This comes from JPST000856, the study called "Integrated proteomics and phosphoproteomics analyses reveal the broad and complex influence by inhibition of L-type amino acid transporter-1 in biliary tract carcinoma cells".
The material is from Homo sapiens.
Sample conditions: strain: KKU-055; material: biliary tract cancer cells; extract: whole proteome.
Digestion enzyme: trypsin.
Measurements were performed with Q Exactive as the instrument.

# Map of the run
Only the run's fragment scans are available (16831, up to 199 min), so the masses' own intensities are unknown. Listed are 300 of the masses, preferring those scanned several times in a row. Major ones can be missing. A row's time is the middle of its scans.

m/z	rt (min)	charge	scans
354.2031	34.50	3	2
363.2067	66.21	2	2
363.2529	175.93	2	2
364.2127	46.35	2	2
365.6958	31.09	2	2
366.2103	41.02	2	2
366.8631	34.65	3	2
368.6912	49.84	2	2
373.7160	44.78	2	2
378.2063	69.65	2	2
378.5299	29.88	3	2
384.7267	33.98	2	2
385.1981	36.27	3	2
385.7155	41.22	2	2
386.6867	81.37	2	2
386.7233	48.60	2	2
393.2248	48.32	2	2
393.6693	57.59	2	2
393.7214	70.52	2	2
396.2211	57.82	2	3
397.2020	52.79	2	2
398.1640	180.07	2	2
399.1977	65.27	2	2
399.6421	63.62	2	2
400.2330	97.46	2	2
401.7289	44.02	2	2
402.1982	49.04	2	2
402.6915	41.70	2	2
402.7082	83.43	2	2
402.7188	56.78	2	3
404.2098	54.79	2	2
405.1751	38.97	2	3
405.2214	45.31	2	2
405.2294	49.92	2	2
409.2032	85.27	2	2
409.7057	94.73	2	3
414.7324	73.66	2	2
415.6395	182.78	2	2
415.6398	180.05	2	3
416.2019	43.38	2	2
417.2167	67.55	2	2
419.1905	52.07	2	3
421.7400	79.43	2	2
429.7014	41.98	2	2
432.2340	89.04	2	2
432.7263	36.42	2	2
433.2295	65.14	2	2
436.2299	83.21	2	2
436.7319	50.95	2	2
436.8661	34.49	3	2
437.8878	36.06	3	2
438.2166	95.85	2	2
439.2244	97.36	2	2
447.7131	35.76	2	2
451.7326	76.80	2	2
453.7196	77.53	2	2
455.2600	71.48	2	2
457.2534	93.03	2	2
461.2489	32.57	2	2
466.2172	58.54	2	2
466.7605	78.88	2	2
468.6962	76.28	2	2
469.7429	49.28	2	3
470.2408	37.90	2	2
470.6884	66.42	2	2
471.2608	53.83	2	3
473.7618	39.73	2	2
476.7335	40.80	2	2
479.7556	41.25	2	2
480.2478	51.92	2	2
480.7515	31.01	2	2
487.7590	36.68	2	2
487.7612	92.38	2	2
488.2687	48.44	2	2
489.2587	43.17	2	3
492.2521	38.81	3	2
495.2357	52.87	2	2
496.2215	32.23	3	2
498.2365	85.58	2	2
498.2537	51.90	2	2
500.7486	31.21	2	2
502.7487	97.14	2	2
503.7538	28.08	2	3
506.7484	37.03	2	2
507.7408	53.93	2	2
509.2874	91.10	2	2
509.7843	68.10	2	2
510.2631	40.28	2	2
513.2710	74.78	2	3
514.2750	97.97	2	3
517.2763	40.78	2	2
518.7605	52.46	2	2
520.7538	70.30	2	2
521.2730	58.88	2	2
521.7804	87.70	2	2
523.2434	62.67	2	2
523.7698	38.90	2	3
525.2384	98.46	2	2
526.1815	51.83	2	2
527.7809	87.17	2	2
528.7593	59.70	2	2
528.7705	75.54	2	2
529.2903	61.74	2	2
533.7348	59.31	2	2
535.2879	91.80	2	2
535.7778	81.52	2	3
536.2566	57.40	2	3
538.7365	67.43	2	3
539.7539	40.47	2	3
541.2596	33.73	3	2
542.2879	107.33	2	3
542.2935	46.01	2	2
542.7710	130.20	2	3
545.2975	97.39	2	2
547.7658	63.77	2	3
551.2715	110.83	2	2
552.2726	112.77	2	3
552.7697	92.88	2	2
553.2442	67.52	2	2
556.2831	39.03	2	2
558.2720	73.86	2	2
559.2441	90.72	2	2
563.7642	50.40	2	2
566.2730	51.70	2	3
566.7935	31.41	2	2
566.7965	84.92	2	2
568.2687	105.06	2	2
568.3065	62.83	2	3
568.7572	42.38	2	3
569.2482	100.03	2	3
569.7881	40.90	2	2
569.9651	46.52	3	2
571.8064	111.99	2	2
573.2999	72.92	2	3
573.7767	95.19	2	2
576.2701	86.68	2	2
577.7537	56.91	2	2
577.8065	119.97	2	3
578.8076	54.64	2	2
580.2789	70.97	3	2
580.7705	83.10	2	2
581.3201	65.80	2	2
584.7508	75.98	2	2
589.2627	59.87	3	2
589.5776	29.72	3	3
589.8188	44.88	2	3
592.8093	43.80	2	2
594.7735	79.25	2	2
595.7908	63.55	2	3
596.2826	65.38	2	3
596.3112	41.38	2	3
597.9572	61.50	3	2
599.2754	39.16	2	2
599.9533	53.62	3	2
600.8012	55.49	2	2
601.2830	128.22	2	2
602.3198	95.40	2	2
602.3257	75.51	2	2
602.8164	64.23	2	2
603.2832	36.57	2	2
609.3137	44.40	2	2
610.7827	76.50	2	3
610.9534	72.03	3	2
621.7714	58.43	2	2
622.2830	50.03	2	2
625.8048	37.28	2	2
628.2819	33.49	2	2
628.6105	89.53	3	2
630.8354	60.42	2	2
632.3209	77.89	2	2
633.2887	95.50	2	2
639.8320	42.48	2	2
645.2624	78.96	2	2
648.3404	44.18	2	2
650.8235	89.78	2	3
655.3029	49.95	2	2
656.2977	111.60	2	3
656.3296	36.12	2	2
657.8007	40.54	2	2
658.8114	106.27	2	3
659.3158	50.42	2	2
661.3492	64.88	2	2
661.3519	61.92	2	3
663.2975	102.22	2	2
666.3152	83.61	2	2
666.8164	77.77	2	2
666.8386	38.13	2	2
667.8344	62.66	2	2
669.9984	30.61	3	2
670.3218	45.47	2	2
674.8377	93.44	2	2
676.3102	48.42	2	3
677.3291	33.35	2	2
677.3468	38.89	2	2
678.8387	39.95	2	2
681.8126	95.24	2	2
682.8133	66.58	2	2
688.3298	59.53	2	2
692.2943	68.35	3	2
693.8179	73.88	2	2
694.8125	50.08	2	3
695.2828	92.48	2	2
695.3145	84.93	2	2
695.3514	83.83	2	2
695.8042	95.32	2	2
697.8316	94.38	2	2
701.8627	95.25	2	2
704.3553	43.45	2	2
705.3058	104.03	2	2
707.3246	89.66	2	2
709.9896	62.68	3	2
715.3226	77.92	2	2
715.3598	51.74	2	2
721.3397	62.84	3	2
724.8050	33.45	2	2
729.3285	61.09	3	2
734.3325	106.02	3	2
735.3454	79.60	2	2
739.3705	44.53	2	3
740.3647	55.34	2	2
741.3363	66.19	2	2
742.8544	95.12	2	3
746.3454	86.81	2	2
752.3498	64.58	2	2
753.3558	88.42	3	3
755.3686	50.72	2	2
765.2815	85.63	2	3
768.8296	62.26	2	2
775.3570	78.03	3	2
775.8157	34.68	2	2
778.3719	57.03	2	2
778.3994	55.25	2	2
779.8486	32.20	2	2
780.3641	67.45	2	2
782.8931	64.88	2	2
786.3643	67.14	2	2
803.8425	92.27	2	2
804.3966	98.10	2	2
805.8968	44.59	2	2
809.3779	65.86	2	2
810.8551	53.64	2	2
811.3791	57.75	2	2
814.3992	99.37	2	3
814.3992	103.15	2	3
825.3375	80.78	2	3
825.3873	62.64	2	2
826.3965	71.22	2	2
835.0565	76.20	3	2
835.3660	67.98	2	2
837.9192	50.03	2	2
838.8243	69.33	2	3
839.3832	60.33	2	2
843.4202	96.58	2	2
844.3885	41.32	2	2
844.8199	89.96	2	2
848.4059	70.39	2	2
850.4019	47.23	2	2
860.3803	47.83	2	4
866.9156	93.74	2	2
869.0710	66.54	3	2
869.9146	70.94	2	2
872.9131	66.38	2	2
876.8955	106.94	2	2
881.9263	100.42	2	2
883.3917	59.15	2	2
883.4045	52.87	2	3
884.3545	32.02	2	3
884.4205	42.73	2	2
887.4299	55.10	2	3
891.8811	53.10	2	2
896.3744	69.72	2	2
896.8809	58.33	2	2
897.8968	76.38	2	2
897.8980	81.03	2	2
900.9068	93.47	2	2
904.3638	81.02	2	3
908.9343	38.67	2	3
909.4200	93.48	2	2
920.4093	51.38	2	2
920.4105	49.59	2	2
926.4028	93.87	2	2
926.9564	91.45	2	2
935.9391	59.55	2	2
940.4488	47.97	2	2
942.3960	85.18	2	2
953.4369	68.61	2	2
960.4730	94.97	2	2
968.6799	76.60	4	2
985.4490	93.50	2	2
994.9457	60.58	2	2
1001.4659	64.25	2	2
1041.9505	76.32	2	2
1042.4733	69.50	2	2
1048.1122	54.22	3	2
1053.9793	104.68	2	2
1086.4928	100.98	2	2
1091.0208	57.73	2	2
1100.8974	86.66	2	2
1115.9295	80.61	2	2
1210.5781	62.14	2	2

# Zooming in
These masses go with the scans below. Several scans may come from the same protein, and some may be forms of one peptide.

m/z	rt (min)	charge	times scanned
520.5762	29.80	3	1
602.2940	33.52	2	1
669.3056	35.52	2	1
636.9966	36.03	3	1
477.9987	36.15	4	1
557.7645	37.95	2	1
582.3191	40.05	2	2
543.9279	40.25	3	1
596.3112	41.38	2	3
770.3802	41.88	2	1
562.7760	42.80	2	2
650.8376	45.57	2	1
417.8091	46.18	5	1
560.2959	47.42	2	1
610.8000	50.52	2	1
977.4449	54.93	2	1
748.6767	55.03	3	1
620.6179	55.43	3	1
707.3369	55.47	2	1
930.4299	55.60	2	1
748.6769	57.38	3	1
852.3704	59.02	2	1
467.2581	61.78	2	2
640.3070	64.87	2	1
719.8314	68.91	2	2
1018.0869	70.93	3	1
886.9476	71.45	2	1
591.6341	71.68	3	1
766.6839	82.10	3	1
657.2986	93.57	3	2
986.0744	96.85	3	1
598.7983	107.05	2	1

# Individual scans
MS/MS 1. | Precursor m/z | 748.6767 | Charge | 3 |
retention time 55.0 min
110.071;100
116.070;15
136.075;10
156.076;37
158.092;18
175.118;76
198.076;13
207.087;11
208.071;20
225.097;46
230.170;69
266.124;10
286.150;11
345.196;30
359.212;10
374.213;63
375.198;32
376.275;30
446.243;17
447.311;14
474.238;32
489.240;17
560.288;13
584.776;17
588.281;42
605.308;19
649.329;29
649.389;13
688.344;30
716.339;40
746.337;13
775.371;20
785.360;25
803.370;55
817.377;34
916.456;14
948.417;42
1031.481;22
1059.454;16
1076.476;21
Likeliest peptide: [TMT6plex]-DENQSIN[Deamidated]HQMAQEDAQR, 99%
Assignments: {"H immonium": 110.071, "y1": 175.118, "cleaved tag": 230.170, "y3": 374.213, "b5": 803.370, "y8": 948.417, "b3": 588.281, "b4": 716.339, "y7": 817.377, "b2": 474.238, "b1": 345.196, "a4": 688.344, "b5-18": 785.360, "b7": 1031.481, "y9": 1076.476, "a5": 775.371, "y1-17": 158.092, "b8^2+": 584.776, "y4": 489.240, "a2": 446.243, "y9-17": 1059.454, "b6": 916.456, "a3": 560.288, "y6": 746.337, "y2-17": 286.150, "int. HQ": 266.124}

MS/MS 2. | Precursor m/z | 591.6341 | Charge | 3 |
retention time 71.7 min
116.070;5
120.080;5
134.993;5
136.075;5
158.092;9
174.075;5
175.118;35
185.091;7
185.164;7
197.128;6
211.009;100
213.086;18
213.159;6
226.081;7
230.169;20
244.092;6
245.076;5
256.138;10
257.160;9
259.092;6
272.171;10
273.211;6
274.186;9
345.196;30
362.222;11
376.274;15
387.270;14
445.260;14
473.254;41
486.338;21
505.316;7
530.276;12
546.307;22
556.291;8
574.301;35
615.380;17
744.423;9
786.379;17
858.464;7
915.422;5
Likeliest peptide: [TMT6plex]-DQTPDENEEVIVR, 99%
Assignments: {"b2": 473.254, "b3": 574.301, "y1": 175.118, "b1": 345.196, "a3": 546.307, "y4": 486.338, "cleaved tag": 230.169, "int. PD": 213.086, "y5": 615.380, "b5": 786.379, "y3": 387.270, "a2": 445.260, "y6": 744.423, "y2-17": 257.160, "y2": 274.186, "y1-17": 158.092, "b3-18": 556.291, "int. VI-28": 185.164, "y7": 858.464, "int. EN-18": 226.081, "int. PD-28": 185.091, "int. VI": 213.159, "int. EN": 244.092, "int. EE": 259.092, "b6": 915.422, "int. DE": 245.076}

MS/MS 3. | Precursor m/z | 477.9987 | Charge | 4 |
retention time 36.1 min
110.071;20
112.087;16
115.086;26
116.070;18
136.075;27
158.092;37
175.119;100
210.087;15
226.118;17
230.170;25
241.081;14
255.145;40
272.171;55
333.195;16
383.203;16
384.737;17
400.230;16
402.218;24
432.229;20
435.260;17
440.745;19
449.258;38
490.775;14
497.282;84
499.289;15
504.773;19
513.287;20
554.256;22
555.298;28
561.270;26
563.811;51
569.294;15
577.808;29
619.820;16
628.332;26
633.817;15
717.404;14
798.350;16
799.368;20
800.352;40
Likeliest peptide: [TMT6plex]-RRPEEQEEEPQPR, 99%
Assignments: {"y1": 175.119, "y4": 497.282, "y2": 272.171, "y2-17": 255.145, "b5^2+": 449.258, "y1-17": 158.092, "b7^2+": 577.808, "cleaved tag": 230.170, "b6^2+": 513.287, "b5-17^2+": 440.745, "b6-17^2+": 504.773, "b4^2+": 384.737, "int. PQ": 226.118, "y3-17": 383.203, "y3": 400.230, "R-17 immonium": 112.087, "b7-17^2+": 569.294, "b8-17^2+": 633.817}

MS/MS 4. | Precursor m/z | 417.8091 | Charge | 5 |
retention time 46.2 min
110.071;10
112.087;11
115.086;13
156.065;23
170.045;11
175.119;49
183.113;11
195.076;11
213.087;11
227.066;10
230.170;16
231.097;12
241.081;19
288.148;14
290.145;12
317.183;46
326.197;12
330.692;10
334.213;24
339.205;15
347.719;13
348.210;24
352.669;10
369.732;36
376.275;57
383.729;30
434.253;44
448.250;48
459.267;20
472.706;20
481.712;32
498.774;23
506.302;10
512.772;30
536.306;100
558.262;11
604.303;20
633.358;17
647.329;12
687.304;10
Likeliest peptide: [TMT6plex]-RHATAEEVEEEERDR, 99%
Assignments: {"y1": 175.119, "b6^2+": 448.250, "y7^2+": 481.712, "b5^2+": 383.729, "b7^2+": 512.772, "b4^2+": 348.210, "y7-18^2+": 472.706, "cleaved tag": 230.170, "b4-18^2+": 339.205, "y4^2+": 288.148, "y2": 290.145, "R-17 immonium": 112.087, "y4-17": 558.262, "b2-17": 506.302, "H immonium": 110.071, "y5^2+": 352.669, "y5-17": 687.304}

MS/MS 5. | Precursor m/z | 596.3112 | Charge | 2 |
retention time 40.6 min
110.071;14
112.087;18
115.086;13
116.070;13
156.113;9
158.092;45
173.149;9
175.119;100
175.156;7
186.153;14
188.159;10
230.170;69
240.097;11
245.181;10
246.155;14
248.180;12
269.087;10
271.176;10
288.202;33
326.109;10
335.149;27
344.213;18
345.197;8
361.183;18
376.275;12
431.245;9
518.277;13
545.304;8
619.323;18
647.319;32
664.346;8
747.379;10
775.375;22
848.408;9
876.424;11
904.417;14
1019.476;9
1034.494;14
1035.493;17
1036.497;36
Likeliest peptide: [TMT6plex]-NSSEQELR, 99%
Assignments: {"y1": 175.119, "cleaved tag": 230.170, "y1-17": 158.092, "y2": 288.202, "b4": 647.319, "b5": 775.375, "b1": 344.213, "R-17 immonium": 112.087, "a4": 619.323, "b6": 904.417, "b3": 518.277, "a6": 876.424, "a5": 747.379, "y2-17": 271.176, "y7": 848.408, "b2": 431.245, "y4": 545.304}

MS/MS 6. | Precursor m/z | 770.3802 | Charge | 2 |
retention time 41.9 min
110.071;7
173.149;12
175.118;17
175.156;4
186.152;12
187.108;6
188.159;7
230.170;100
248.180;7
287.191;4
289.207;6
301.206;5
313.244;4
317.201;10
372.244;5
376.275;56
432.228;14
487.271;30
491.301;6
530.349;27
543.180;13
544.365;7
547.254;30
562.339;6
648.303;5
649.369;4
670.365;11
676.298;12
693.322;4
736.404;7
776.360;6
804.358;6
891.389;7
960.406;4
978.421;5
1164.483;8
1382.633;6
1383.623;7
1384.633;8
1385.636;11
Likeliest peptide: [TMT6plex]-SDDEQSSADK[TMT6plex], 99%
Assignments: {"cleaved tag": 230.170, "y1": 376.275, "b3": 547.254, "b2": 432.228, "b4": 676.298, "b1": 317.201, "b9": 1164.483, "b6": 891.389, "y5": 736.404, "y3": 562.339, "b5": 804.358, "y2": 491.301, "a1": 289.207, "a5": 776.360, "a4": 648.303, "b7": 978.421, "y4": 649.369, "b7-18": 960.406}

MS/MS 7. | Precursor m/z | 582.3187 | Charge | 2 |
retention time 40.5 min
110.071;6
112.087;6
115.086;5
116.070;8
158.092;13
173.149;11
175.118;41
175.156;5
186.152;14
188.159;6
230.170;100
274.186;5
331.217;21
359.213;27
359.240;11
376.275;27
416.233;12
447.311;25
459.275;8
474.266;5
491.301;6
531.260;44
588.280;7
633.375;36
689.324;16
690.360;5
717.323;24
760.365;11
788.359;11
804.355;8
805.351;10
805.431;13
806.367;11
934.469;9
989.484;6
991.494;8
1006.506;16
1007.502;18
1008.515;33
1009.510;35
Likeliest peptide: [TMT6plex]-EGDGEAK[TMT6plex], 99%
Assignments: {"cleaved tag": 230.170, "b3": 531.260, "y4": 633.375, "b1": 359.213, "y1": 376.275, "y2": 447.311, "b5": 717.323, "a1": 331.217, "a5": 689.324, "b2": 416.233, "a6": 760.365, "b6": 788.359, "b4": 588.280}

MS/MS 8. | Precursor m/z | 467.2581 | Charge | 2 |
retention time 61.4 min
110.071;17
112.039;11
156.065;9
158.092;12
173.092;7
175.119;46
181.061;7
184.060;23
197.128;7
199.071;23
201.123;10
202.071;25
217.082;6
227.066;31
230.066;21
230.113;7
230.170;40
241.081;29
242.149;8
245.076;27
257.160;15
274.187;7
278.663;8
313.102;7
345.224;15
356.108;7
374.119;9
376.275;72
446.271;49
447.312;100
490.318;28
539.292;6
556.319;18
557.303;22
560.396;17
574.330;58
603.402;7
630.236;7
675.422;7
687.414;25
Likeliest peptide: none found

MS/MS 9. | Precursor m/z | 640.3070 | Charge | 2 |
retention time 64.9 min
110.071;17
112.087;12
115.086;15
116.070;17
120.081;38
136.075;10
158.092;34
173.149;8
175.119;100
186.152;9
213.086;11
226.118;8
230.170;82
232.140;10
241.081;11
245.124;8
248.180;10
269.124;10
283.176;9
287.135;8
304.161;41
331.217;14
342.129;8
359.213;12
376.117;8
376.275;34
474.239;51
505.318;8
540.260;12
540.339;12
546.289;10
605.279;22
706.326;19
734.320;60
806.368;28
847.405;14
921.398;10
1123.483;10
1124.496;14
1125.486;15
Likeliest peptide: [TMT6plex]-EN[Deamidated]MEIEER, 99%
Assignments: {"y1": 175.119, "cleaved tag": 230.170, "b4": 734.320, "b2": 474.239, "y2": 304.161, "y1-17": 158.092, "y6": 806.368, "b3": 605.279, "a4": 706.326, "b5": 847.405, "a1": 331.217, "R-17 immonium": 112.087, "b1": 359.213, "y7": 921.398, "y4": 546.289, "int. N[Deamidated]ME": 376.117, "y2-17": 287.135}

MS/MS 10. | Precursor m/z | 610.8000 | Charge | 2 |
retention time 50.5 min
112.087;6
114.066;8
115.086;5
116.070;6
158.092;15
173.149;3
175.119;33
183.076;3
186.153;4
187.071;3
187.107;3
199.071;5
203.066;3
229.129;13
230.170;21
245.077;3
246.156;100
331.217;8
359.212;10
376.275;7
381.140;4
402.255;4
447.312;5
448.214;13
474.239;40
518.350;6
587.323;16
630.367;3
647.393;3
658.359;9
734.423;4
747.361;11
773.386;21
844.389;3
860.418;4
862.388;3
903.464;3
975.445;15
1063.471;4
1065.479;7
Likeliest peptide: [TMT6plex]-EDLADSDAR, 99%
Assignments: {"y2": 246.156, "b2": 474.239, "y1": 175.119, "cleaved tag": 230.170, "b5": 773.386, "b3": 587.323, "b7": 975.445, "y1-17": 158.092, "y4": 448.214, "y2-17": 229.129, "y7": 747.361, "b1": 359.212, "b4": 658.359, "a1": 331.217, "R-17 immonium": 112.087, "b6": 860.418, "y8": 862.388, "int. AD": 187.071, "int. DS": 203.066, "a4": 630.367}

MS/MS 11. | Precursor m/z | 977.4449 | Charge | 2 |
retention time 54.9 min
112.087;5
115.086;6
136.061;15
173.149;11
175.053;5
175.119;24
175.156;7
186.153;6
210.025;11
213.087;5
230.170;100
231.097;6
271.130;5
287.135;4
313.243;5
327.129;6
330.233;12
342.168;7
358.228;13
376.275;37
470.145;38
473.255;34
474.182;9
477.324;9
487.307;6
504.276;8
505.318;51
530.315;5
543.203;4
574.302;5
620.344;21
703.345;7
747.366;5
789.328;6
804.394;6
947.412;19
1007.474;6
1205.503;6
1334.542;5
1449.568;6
Likeliest peptide: [TMT6plex]-QDTEEDEEEDEK[TMT6plex], 99%
Assignments: {"cleaved tag": 230.170, "y2": 505.318, "y1": 376.275, "b2": 473.255, "y3": 620.344, "b6": 947.412, "b1": 358.228, "a1": 330.233, "b4": 703.345, "y6": 1007.474, "y2-18": 487.307, "b8": 1205.503, "int. TE": 231.097, "b10": 1449.568, "int. TE-18": 213.087, "b3": 574.302, "b9": 1334.542}

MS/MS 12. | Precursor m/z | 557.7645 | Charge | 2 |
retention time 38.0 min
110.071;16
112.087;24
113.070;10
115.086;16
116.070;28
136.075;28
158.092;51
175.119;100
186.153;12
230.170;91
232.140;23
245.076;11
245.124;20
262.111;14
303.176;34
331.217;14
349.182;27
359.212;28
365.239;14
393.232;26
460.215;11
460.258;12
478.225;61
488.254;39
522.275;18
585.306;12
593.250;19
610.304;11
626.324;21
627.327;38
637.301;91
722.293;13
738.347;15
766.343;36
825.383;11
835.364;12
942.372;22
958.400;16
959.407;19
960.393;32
Likeliest peptide: [TMT6plex]-YEDESSR, 99%
Assignments: {"y1": 175.119, "cleaved tag": 230.170, "b3": 637.301, "y4": 478.225, "y1-17": 158.092, "b4": 766.343, "Y immonium": 136.075, "y3": 349.182, "b1": 393.232, "R-17 immonium": 112.087, "y2-17": 245.124, "y5": 593.250, "b2": 522.275, "a4": 738.347, "a1": 365.239, "y6": 722.293, "b5-18": 835.364, "y4-18": 460.215, "int. ED": 245.076}

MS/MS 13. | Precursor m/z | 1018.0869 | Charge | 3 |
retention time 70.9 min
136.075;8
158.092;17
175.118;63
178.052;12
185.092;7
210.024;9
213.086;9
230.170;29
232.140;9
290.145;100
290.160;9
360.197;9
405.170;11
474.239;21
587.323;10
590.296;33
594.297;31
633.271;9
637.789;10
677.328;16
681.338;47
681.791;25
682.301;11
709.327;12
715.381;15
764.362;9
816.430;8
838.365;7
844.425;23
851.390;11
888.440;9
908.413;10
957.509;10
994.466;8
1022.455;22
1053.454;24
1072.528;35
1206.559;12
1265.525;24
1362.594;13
Likeliest peptide: [TMT6plex]-GTSDSSSGNVSEGES[Phospho]PPDSQEDSFQGR, 80% / [TMT6plex]-GTSDSSSGNVS[Phospho]EGESPPDSQEDSFQGR, 20%
Positional isomers that this scan does not fully resolve.
Assignments (best match): {"y1": 175.118, "b4": 590.296, "y5": 594.297, "cleaved tag": 230.170, "y12^2+": 681.791, "y11": 1265.525, "y9": 1053.454, "b9": 1022.455, "y1-17": 158.092, "b5": 677.328, "y12": 1362.594, "y6": 709.327, "b7": 851.390, "b8": 908.413, "y2": 232.140, "b6": 764.362, "int. PD": 213.086, "y3": 360.197, "y11^2+": 633.271, "a9": 994.466, "y7": 838.365, "int. PD-28": 185.092}

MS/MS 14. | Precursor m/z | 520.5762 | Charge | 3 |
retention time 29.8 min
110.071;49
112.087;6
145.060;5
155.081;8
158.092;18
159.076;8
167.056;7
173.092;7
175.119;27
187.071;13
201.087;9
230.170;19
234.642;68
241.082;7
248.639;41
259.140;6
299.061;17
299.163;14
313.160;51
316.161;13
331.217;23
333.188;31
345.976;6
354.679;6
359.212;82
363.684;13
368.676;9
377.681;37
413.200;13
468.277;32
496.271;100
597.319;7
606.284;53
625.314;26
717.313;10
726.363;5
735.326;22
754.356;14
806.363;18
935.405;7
Likeliest peptide: [TMT6plex]-EHEEAESGEGTR, 99%
Assignments: {"b2": 496.271, "b1": 359.212, "y6": 606.284, "b3^2+": 313.160, "H immonium": 110.071, "b2^2+": 248.639, "b4^2+": 377.681, "a2": 468.277, "y3": 333.188, "y1": 175.119, "b3": 625.314, "a1": 331.217, "y7": 735.326, "cleaved tag": 230.170, "y1-17": 158.092, "y8": 806.363, "b4": 754.356, "int. GE": 187.071, "b5^2+": 413.200, "y3-17": 316.161, "y7-18": 717.313, "b4-18^2+": 368.676, "int. EA": 201.087, "int. GT": 159.076, "int. EA-28": 173.092, "y9": 935.405, "a3": 597.319, "R-17 immonium": 112.087, "y2-17": 259.140, "a4": 726.363, "int. SG": 145.060}

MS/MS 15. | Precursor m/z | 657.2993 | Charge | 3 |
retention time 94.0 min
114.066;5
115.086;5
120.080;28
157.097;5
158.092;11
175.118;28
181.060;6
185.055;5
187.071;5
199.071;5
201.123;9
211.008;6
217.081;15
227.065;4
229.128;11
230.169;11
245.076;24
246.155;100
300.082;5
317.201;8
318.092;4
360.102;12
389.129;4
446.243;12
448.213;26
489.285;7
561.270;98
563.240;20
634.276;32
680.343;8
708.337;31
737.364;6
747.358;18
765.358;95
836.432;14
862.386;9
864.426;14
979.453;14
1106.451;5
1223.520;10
Compared with scan 10, the neutral mass is about 749.29 Da heavier. The peaks in common include that scan's y1, y2, y4, y7 and y8. Shifted by that mass: scan 10's b2 to 1223.520 (b9 here).
Likeliest peptide: [TMT6plex]-SEDFGVN[Deamidated]EDLADSDAR, 99%
Assignments: {"y2": 246.155, "b3": 561.270, "b5": 765.358, "y6": 634.276, "b4": 708.337, "F immonium": 120.080, "y1": 175.118, "y4": 448.213, "int. ED": 245.076, "y5": 563.240, "y7": 747.358, "int. ED-28": 217.081, "b7": 979.453, "a6": 836.432, "b6": 864.426, "b2": 446.243, "int. N[Deamidated]ED": 360.102, "y1-17": 158.092, "cleaved tag": 230.169, "y2-17": 229.128, "b9": 1223.520, "y8": 862.386, "b1": 317.201, "a4": 680.343, "a5": 737.364, "int. GV": 157.097, "y10": 1106.451, "int. AD": 187.071, "int. DSD-18": 300.082, "int. DSD": 318.092, "int. ED-18": 227.065, "int. ADSD": 389.129}

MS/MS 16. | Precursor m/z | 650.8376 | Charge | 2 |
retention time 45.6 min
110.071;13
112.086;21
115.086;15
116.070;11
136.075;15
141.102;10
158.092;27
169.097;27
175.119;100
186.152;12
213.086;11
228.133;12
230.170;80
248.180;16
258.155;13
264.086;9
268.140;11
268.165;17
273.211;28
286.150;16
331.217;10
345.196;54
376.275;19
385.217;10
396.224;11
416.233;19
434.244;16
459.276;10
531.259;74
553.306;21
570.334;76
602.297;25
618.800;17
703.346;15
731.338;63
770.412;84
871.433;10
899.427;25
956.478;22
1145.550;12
Likeliest peptide: [TMT6plex]-N[Deamidated]AN[Deamidated]AEPAVQR, 99%
Assignments: {"y1": 175.119, "y7": 770.412, "cleaved tag": 230.170, "y5": 570.334, "b3": 531.259, "b5": 731.338, "b1": 345.196, "int. PA": 169.097, "y1-17": 158.092, "b7": 899.427, "b4": 602.297, "y9": 956.478, "R-17 immonium": 112.086, "y5-17": 553.306, "b2": 416.233, "int. PAV": 268.165, "y2-17": 286.150, "a5": 703.346, "int. VQ": 228.133, "int. PAVQ": 396.224, "y3-17": 385.217, "int. PA-28": 141.102, "a7": 871.433}

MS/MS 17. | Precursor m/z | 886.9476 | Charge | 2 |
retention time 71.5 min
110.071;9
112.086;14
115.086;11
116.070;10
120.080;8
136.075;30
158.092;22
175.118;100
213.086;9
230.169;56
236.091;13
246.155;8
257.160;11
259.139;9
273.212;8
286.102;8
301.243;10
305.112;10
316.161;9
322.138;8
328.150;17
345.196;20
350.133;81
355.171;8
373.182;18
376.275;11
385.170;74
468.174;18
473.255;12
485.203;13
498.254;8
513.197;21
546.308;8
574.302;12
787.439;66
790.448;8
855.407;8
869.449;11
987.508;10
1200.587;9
Same neutral mass as scan 2, at another charge and at about the same time. Recurring here: that scan's b1, b2, b3 and y1.
Likeliest peptide: [TMT6plex]-DQTPDENEEVIVR, 90%
Assignments: {"y1": 175.118, "cleaved tag": 230.169, "y1-17": 158.092, "b1": 345.196, "R-17 immonium": 112.086, "b3": 574.302, "b2": 473.255, "y2-17": 257.160, "y8": 987.508, "a3": 546.308}

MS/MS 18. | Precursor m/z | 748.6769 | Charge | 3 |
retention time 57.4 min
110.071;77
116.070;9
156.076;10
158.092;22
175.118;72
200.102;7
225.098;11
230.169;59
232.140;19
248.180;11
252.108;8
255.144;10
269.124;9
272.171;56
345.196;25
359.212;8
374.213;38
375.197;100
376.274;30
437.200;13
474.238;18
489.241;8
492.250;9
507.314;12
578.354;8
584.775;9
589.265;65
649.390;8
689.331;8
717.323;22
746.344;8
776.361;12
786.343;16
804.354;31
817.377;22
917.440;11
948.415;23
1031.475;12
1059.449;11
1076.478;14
The same precursor as scan 1, but 2 min later. A modification may sit on another residue here, which would move the fragments between the two sites. Shared peaks include that scan's b8^2+, y1, y3, y4, y6, y7, y8 and y9.
Likeliest peptide: [TMT6plex]-DEN[Deamidated]QSINHQMAQEDAQR, 99%
Assignments: {"H immonium": 110.071, "y1": 175.118, "b3": 589.265, "cleaved tag": 230.169, "y3": 374.213, "b5": 804.354, "b1": 345.196, "y8": 948.415, "b4": 717.323, "y1-17": 158.092, "y7": 817.377, "b2": 474.238, "b5-18": 786.343, "y9": 1076.478, "a5": 776.361, "b7": 1031.475, "y9-17": 1059.449, "b6": 917.440, "b8^2+": 584.775, "y4": 489.241, "int. NH": 252.108, "a4": 689.331, "y6": 746.344, "int. AQ": 200.102}

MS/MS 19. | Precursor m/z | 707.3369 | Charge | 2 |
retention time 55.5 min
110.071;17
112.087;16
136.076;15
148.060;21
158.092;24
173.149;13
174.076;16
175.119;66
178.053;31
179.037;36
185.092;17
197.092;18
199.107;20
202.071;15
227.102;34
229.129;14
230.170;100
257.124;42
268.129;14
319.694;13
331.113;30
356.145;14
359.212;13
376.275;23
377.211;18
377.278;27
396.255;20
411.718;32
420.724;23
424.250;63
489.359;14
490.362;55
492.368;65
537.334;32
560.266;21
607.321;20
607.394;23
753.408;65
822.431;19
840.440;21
Likeliest peptide: [TMT6plex]-GHLTDSPEEAE, 60% / other, 40%
Assignments: {"cleaved tag": 230.170, "b5": 753.408, "b2": 424.250, "b6-18^2+": 411.718, "b3": 537.334, "b6^2+": 420.724, "y1": 148.060, "b6": 840.440, "a2": 396.255, "b6-18": 822.431, "b5^2+": 377.211, "H immonium": 110.071, "int. PEE": 356.145}

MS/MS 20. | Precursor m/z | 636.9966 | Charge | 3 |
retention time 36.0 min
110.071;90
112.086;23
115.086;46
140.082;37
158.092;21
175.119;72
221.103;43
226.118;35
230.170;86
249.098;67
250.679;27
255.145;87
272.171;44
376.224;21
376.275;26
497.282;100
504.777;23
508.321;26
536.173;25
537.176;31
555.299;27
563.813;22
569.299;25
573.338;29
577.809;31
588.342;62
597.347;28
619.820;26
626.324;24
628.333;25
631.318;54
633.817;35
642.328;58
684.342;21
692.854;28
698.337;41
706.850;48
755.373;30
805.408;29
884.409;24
Same neutral mass as scan 3, at another charge and at about the same time. Recurring here: that scan's b7^2+, y1, y2 and y4.
Likeliest peptide: [TMT6plex]-RRPEEQEEEPQPR, 99%
Assignments: {"y4": 497.282, "y2-17": 255.145, "cleaved tag": 230.170, "y1": 175.119, "b8^2+": 642.328, "precursor-17^3+": 631.318, "b9^2+": 706.850, "y2": 272.171, "b9-17^2+": 698.337, "b8-17^2+": 633.817, "int. PQ": 226.118, "b7^2+": 577.809, "y6": 755.373, "b7-17^2+": 569.299, "y7": 884.409, "y5": 626.324, "R-17 immonium": 112.086, "b6-17^2+": 504.777, "b4-17^2+": 376.224, "y1-17": 158.092}

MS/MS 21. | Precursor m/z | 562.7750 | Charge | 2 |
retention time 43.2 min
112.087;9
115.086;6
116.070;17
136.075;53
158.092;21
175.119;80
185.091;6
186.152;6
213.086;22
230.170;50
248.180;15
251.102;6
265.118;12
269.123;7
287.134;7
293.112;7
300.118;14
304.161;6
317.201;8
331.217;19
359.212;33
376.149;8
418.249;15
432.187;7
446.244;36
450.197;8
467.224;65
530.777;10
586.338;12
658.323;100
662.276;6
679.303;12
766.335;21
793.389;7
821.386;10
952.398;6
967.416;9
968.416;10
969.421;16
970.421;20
Likeliest peptide: [TMT6plex]-ESPDYER, 98%
Assignments: {"b4": 658.323, "y1": 175.119, "y3": 467.224, "Y immonium": 136.075, "cleaved tag": 230.170, "b2": 446.244, "b1": 359.212, "int. PD": 213.086, "y6": 766.335, "y1-17": 158.092, "a1": 331.217, "a2": 418.249, "int. SPD": 300.118, "int. YE-28": 265.118, "y5": 679.303, "b5": 821.386, "R-17 immonium": 112.087, "int. PDY": 376.149, "y3-17": 450.197, "a5": 793.389, "int. YE": 293.112, "y2-17": 287.134, "y5-17": 662.276, "y2": 304.161, "int. SP": 185.091}

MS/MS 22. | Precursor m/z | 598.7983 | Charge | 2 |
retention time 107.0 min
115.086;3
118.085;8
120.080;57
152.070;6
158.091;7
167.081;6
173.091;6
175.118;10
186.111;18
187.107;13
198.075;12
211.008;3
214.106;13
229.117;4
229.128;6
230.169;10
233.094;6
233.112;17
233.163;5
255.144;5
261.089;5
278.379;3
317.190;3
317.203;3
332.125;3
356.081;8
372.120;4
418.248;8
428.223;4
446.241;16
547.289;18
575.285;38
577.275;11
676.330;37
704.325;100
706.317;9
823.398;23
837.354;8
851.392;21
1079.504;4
Likeliest peptide: [TMT6plex]-SEEEFIDV, 99%
Assignments: {"b4": 704.325, "F immonium": 120.080, "b3": 575.285, "a4": 676.330, "a5": 823.398, "b5": 851.392, "a3": 547.289, "y2": 233.112, "b2": 446.241, "cleaved tag": 230.169, "y1": 118.085, "a2": 418.248, "b7": 1079.504, "int. ID": 229.117, "b1": 317.203}

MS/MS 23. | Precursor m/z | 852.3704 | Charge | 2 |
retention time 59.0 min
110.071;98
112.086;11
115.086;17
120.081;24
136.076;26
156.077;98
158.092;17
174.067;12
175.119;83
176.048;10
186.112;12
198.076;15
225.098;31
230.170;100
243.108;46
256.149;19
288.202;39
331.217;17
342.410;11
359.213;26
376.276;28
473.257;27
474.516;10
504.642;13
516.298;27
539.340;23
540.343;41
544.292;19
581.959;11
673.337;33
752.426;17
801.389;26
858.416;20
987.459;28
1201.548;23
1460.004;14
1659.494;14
Likeliest peptide: [TMT6plex]-ENAEQGEVDMESH, 99%
Assignments: {"cleaved tag": 230.170, "H immonium": 110.071, "y1": 156.077, "y2": 243.108, "b4": 673.337, "y2-18": 225.098, "b7": 987.459, "a3": 516.298, "b2": 473.257, "b5": 801.389, "b1": 359.213, "b9": 1201.548, "b6": 858.416, "b3": 544.292, "a1": 331.217}

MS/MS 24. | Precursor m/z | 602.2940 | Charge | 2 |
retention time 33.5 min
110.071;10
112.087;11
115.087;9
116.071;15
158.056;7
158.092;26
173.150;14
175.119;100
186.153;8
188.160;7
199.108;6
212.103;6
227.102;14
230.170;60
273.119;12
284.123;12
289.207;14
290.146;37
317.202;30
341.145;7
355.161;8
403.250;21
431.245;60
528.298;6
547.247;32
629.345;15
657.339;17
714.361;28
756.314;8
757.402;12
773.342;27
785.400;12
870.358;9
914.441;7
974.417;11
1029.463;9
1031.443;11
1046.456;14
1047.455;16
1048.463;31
Likeliest peptide: [TMT6plex]-SNPEGAEDR, 99%
Assignments: {"y1": 175.119, "b2": 431.245, "cleaved tag": 230.170, "y2": 290.146, "y5": 547.247, "b1": 317.202, "b5": 714.361, "y7": 773.342, "y1-17": 158.092, "a2": 403.250, "b4": 657.339, "a4": 629.345, "a1": 289.207, "int. PE": 227.102, "int. PEG": 284.123, "b6": 785.400, "a6": 757.402, "y2-17": 273.119, "R-17 immonium": 112.087, "b8": 1029.463, "y8-17": 870.358, "int. PEGA": 355.161, "y7-17": 756.314, "b7": 914.441, "int. NPE": 341.145, "int. PE-28": 199.108, "b3": 528.298, "int. NP": 212.103}

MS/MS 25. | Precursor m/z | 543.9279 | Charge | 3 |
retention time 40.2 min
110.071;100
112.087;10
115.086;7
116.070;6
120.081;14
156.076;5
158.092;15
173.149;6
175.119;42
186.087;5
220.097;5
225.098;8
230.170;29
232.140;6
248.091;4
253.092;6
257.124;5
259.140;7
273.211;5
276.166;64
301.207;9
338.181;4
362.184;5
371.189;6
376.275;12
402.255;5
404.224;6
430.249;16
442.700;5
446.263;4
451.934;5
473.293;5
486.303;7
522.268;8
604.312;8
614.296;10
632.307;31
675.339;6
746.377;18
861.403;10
Likeliest peptide: [TMT6plex]-AEN[Deamidated]SHN[Deamidated]AGQVDTR, 95%
Assignments: {"H immonium": 110.071, "y2": 276.166, "y1": 175.119, "b4": 632.307, "cleaved tag": 230.170, "y7": 746.377, "b2": 430.249, "y1-17": 158.092, "R-17 immonium": 112.087, "b4-18": 614.296, "y8": 861.403, "b1": 301.207, "a4": 604.312, "int. SH": 225.098, "y2-17": 259.140, "int. HN[Deamidated]": 253.092, "y6": 675.339, "b6^2+": 442.700, "a1": 273.211, "a2": 402.255, "int. AGQ": 257.124, "int. GQ": 186.087}

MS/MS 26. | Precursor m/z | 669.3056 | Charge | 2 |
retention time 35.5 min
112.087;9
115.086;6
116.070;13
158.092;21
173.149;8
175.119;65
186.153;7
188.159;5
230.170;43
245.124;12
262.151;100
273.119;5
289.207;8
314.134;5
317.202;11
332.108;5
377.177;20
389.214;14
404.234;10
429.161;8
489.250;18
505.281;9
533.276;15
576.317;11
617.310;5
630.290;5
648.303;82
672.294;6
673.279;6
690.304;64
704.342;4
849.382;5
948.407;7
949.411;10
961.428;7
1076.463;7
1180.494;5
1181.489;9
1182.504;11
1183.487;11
Likeliest peptide: [TMT6plex]-SSEDPTDDSR, 99%
Assignments: {"y2": 262.151, "b4": 648.303, "y1": 175.119, "y6": 690.304, "cleaved tag": 230.170, "y1-17": 158.092, "y3": 377.177, "b3": 533.276, "y2-17": 245.124, "b1": 317.202, "b2": 404.234, "a3": 505.281, "R-17 immonium": 112.087, "a1": 289.207, "int. SEDP": 429.161, "b7": 961.428, "b8": 1076.463, "y6-18": 672.294, "y6-17": 673.279, "int. SED": 332.108, "int. DPT": 314.134, "b4-18": 630.290}

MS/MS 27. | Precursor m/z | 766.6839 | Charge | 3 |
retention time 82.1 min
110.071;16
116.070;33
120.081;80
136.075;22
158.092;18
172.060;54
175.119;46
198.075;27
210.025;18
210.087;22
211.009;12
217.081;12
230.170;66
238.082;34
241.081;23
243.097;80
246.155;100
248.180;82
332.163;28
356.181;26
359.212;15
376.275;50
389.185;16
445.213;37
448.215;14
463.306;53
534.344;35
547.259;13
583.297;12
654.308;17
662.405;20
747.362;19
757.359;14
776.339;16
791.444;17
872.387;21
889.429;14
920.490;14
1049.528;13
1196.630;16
Likeliest peptide: [TMT6plex]-GDRSEDFGVN[Deamidated]EDLADSDAR, 40% / other, 60%
Assignments: {"y2": 246.155, "F immonium": 120.081, "cleaved tag": 230.170, "y1": 175.119, "b6^2+": 445.213, "b6-17": 872.387, "y7": 747.362, "y1-17": 158.092, "b10^2+": 654.308, "b12^2+": 776.339, "b5-17": 757.359, "y4": 448.215, "b8^2+": 547.259}

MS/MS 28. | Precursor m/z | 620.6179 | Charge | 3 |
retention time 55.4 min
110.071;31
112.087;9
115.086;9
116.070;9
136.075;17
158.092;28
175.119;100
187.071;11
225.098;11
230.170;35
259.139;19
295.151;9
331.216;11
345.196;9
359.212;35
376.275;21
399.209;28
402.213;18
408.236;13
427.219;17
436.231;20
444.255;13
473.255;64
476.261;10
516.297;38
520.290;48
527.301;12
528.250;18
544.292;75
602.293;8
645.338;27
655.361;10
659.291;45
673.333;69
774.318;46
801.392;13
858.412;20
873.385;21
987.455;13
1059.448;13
Against scan 23, the neutral mass is about 156.11 Da heavier. Shared peaks include that scan's b1, b2, b3, b4, b5, b6 and b7. Shifted by that mass: scan 23's y2 to 399.209 (y3 here).
Likeliest peptide: [TMT6plex]-ENAEQGEVDMESHR, 99%
Assignments: {"y1": 175.119, "b3": 544.292, "b4": 673.333, "b2": 473.255, "y6": 774.318, "y5": 659.291, "a3": 516.297, "cleaved tag": 230.170, "b1": 359.212, "H immonium": 110.071, "y1-17": 158.092, "y3": 399.209, "a4": 645.338, "y7": 873.385, "b6": 858.412, "y4": 528.250, "b5": 801.392, "b7": 987.455, "y9": 1059.448, "int. GE": 187.071, "int. SH": 225.098, "a1": 331.216, "R-17 immonium": 112.087, "y2-17": 295.151}

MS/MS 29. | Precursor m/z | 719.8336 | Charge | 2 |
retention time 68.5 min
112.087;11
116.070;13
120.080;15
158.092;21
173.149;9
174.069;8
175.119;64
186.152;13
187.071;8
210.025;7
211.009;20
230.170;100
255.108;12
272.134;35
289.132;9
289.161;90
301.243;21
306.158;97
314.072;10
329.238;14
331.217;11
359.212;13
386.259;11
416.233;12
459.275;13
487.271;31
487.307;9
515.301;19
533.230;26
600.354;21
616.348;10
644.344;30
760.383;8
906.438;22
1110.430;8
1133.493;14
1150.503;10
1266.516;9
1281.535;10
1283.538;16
Likeliest peptide: [TMT6plex]-VGEEFDEDNR, 99%
Assignments: {"cleaved tag": 230.170, "y2": 289.161, "y1": 175.119, "y2-17": 272.134, "b4": 644.344, "y4": 533.230, "b6": 906.438, "a1": 301.243, "y1-17": 158.092, "b3": 515.301, "F immonium": 120.080, "b1": 329.238, "R-17 immonium": 112.087, "b2": 386.259, "b8": 1150.503, "a4": 616.348, "a3": 487.307, "int. GE": 187.071, "y9": 1110.430}

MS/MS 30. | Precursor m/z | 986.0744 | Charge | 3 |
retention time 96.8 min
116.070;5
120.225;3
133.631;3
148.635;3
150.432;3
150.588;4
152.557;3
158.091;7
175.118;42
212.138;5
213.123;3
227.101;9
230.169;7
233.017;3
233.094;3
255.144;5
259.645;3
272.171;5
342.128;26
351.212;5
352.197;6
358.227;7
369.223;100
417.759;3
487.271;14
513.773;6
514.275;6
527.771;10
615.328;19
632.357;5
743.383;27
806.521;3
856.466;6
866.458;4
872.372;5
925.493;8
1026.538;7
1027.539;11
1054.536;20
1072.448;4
Likeliest peptide: [TMT6plex]-AGEQQLS[Phospho]EPEDMEMEAGDTDDPPR, 99%
Assignments: {"y3": 369.223, "y1": 175.118, "b5": 743.383, "int. PED": 342.128, "b8-98": 1054.536, "b4": 615.328, "b3": 487.271, "int. EP": 227.101, "b7-98": 925.493, "cleaved tag": 230.169, "b2": 358.227, "y1-17": 158.091, "b6": 856.466, "y3-17": 352.197, "y2": 272.171, "y8": 872.372, "y3-18": 351.212, "y2-17": 255.144, "y10": 1072.448}

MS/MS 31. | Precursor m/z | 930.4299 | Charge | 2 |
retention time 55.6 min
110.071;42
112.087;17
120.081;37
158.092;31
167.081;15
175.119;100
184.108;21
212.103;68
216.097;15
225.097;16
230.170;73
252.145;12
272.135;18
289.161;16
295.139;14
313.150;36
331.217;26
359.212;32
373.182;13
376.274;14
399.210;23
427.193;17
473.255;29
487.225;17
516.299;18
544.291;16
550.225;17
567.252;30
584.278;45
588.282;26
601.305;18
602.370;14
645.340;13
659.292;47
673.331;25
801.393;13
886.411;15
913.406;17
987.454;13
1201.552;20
Same neutral mass as scan 28, at another charge and at about the same time. The peaks in common include scan 28's b2, b3, b4, b5, b7, y1, y3 and y5.
Likeliest peptide: [TMT6plex]-ENAEQGEVDMESHR, 90%
Assignments: {"y1": 175.119, "cleaved tag": 230.170, "y5": 659.292, "H immonium": 110.071, "b1": 359.212, "y1-17": 158.092, "b2": 473.255, "a1": 331.217, "b4": 673.331, "y3": 399.210, "b9": 1201.552, "a3": 516.299, "R-17 immonium": 112.087, "b3": 544.291, "int. SH": 225.097, "a4": 645.340, "b5": 801.393, "b7": 987.454}

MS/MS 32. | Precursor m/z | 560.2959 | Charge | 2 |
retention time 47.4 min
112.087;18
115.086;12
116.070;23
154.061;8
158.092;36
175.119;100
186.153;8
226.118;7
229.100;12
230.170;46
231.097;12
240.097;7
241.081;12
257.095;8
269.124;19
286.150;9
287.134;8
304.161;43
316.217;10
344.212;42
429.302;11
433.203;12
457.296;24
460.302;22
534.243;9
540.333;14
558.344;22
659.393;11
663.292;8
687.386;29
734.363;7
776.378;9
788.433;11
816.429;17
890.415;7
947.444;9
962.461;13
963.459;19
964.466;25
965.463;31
Likeliest peptide: [TMT6plex]-NLTEEER, 99%
Assignments: {"y1": 175.119, "cleaved tag": 230.170, "y2": 304.161, "b1": 344.212, "y1-17": 158.092, "b4": 687.386, "b2": 457.296, "b3": 558.344, "R-17 immonium": 112.087, "b5": 816.429, "b3-18": 540.333, "int. TE": 231.097, "y3": 433.203, "a4": 659.393, "a5": 788.433, "a2": 429.302, "a1": 316.217, "y2-18": 286.150, "y6": 776.378, "y2-17": 287.134, "y5": 663.292}

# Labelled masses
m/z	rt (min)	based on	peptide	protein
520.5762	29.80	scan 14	[TMT6plex]-EHEEAESGEGTR	SLC12A4
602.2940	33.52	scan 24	[TMT6plex]-SNPEGAEDR	BABAM1
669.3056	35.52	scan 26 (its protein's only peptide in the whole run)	[TMT6plex]-SSEDPTDDSR	OPTN (rests on one peptide)
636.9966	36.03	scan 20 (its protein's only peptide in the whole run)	[TMT6plex]-RRPEEQEEEPQPR	CTDP1 (rests on one peptide)
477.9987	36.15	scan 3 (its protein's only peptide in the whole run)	[TMT6plex]-RRPEEQEEEPQPR	CTDP1 (rests on one peptide)
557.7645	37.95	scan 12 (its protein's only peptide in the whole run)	[TMT6plex]-YEDESSR	EDRF1 (rests on one peptide)
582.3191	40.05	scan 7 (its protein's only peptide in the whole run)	[TMT6plex]-EGDGEAK[TMT6plex]	OXCT1 (rests on one peptide)
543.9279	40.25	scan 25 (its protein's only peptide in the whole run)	[TMT6plex]-AEN[Deamidated]SHN[Deamidated]AGQVDTR	ANKHD1 (rests on one peptide)
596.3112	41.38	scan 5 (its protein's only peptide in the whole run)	[TMT6plex]-NSSEQELR	SH3GLB1 (rests on one peptide)
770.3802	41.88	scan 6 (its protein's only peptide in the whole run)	[TMT6plex]-SDDEQSSADK[TMT6plex]	ARNT (rests on one peptide)
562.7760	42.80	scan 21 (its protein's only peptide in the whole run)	[TMT6plex]-ESPDYER	ALDH3A2 (rests on one peptide)
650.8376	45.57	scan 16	[TMT6plex]-N[Deamidated]AN[Deamidated]AEPAVQR	CD99
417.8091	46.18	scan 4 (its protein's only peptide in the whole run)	[TMT6plex]-RHATAEEVEEEERDR	BRIX1 (rests on one peptide)
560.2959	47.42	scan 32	[TMT6plex]-NLTEEER	MFAP1
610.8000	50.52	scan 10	[TMT6plex]-EDLADSDAR	ANXA1
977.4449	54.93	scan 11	[TMT6plex]-QDTEEDEEEDEK[TMT6plex]	NUDC
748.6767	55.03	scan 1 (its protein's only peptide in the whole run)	[TMT6plex]-DENQSIN[Deamidated]HQMAQEDAQR	ANXA7 (rests on one peptide)
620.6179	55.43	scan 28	[TMT6plex]-ENAEQGEVDMESHR	CD99
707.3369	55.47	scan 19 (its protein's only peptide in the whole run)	[TMT6plex]-GHLTDSPEEAE (uncertain)	TDRP, if the peptide is right (rests on one peptide)
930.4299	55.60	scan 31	[TMT6plex]-ENAEQGEVDMESHR	CD99
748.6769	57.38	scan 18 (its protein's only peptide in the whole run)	[TMT6plex]-DEN[Deamidated]QSINHQMAQEDAQR	ANXA7 (rests on one peptide)
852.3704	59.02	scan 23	[TMT6plex]-ENAEQGEVDMESH	CD99
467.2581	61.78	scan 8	unknown	-
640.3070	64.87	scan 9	[TMT6plex]-EN[Deamidated]MEIEER	SMARCA1
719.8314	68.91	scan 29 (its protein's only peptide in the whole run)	[TMT6plex]-VGEEFDEDNR	RBP7 (rests on one peptide)
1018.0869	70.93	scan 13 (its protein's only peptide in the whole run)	[TMT6plex]-GTSDSSSGNVSEGES[Phospho]PPDSQEDSFQGR (site uncertain)	PHF10 (rests on one peptide)
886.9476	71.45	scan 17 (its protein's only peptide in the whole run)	[TMT6plex]-DQTPDENEEVIVR	IGF2BP2 (rests on one peptide)
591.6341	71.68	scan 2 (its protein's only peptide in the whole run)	[TMT6plex]-DQTPDENEEVIVR	IGF2BP2 (rests on one peptide)
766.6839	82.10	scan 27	[TMT6plex]-GDRSEDFGVN[Deamidated]EDLADSDAR (only a guess)	ANXA1, if the peptide is right
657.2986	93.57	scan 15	[TMT6plex]-SEDFGVN[Deamidated]EDLADSDAR	ANXA1
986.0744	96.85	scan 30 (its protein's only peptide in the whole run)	[TMT6plex]-AGEQQLS[Phospho]EPEDMEMEAGDTDDPPR	USP7 (rests on one peptide)
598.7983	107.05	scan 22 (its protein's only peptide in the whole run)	[TMT6plex]-SEEEFIDV	SFR1 (rests on one peptide)

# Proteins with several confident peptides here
- Scans 10 and 15: 2 peptides of Annexin A1 (ANXA1, P04083). These scans cover residues 189-204 of its 346 residues. Scan 27 may belong here too.
- Scans 16, 23, 28 and 31: 3 peptides of CD99 antigen (CD99, P14209). These scans cover residues 157-180 of its 185 residues.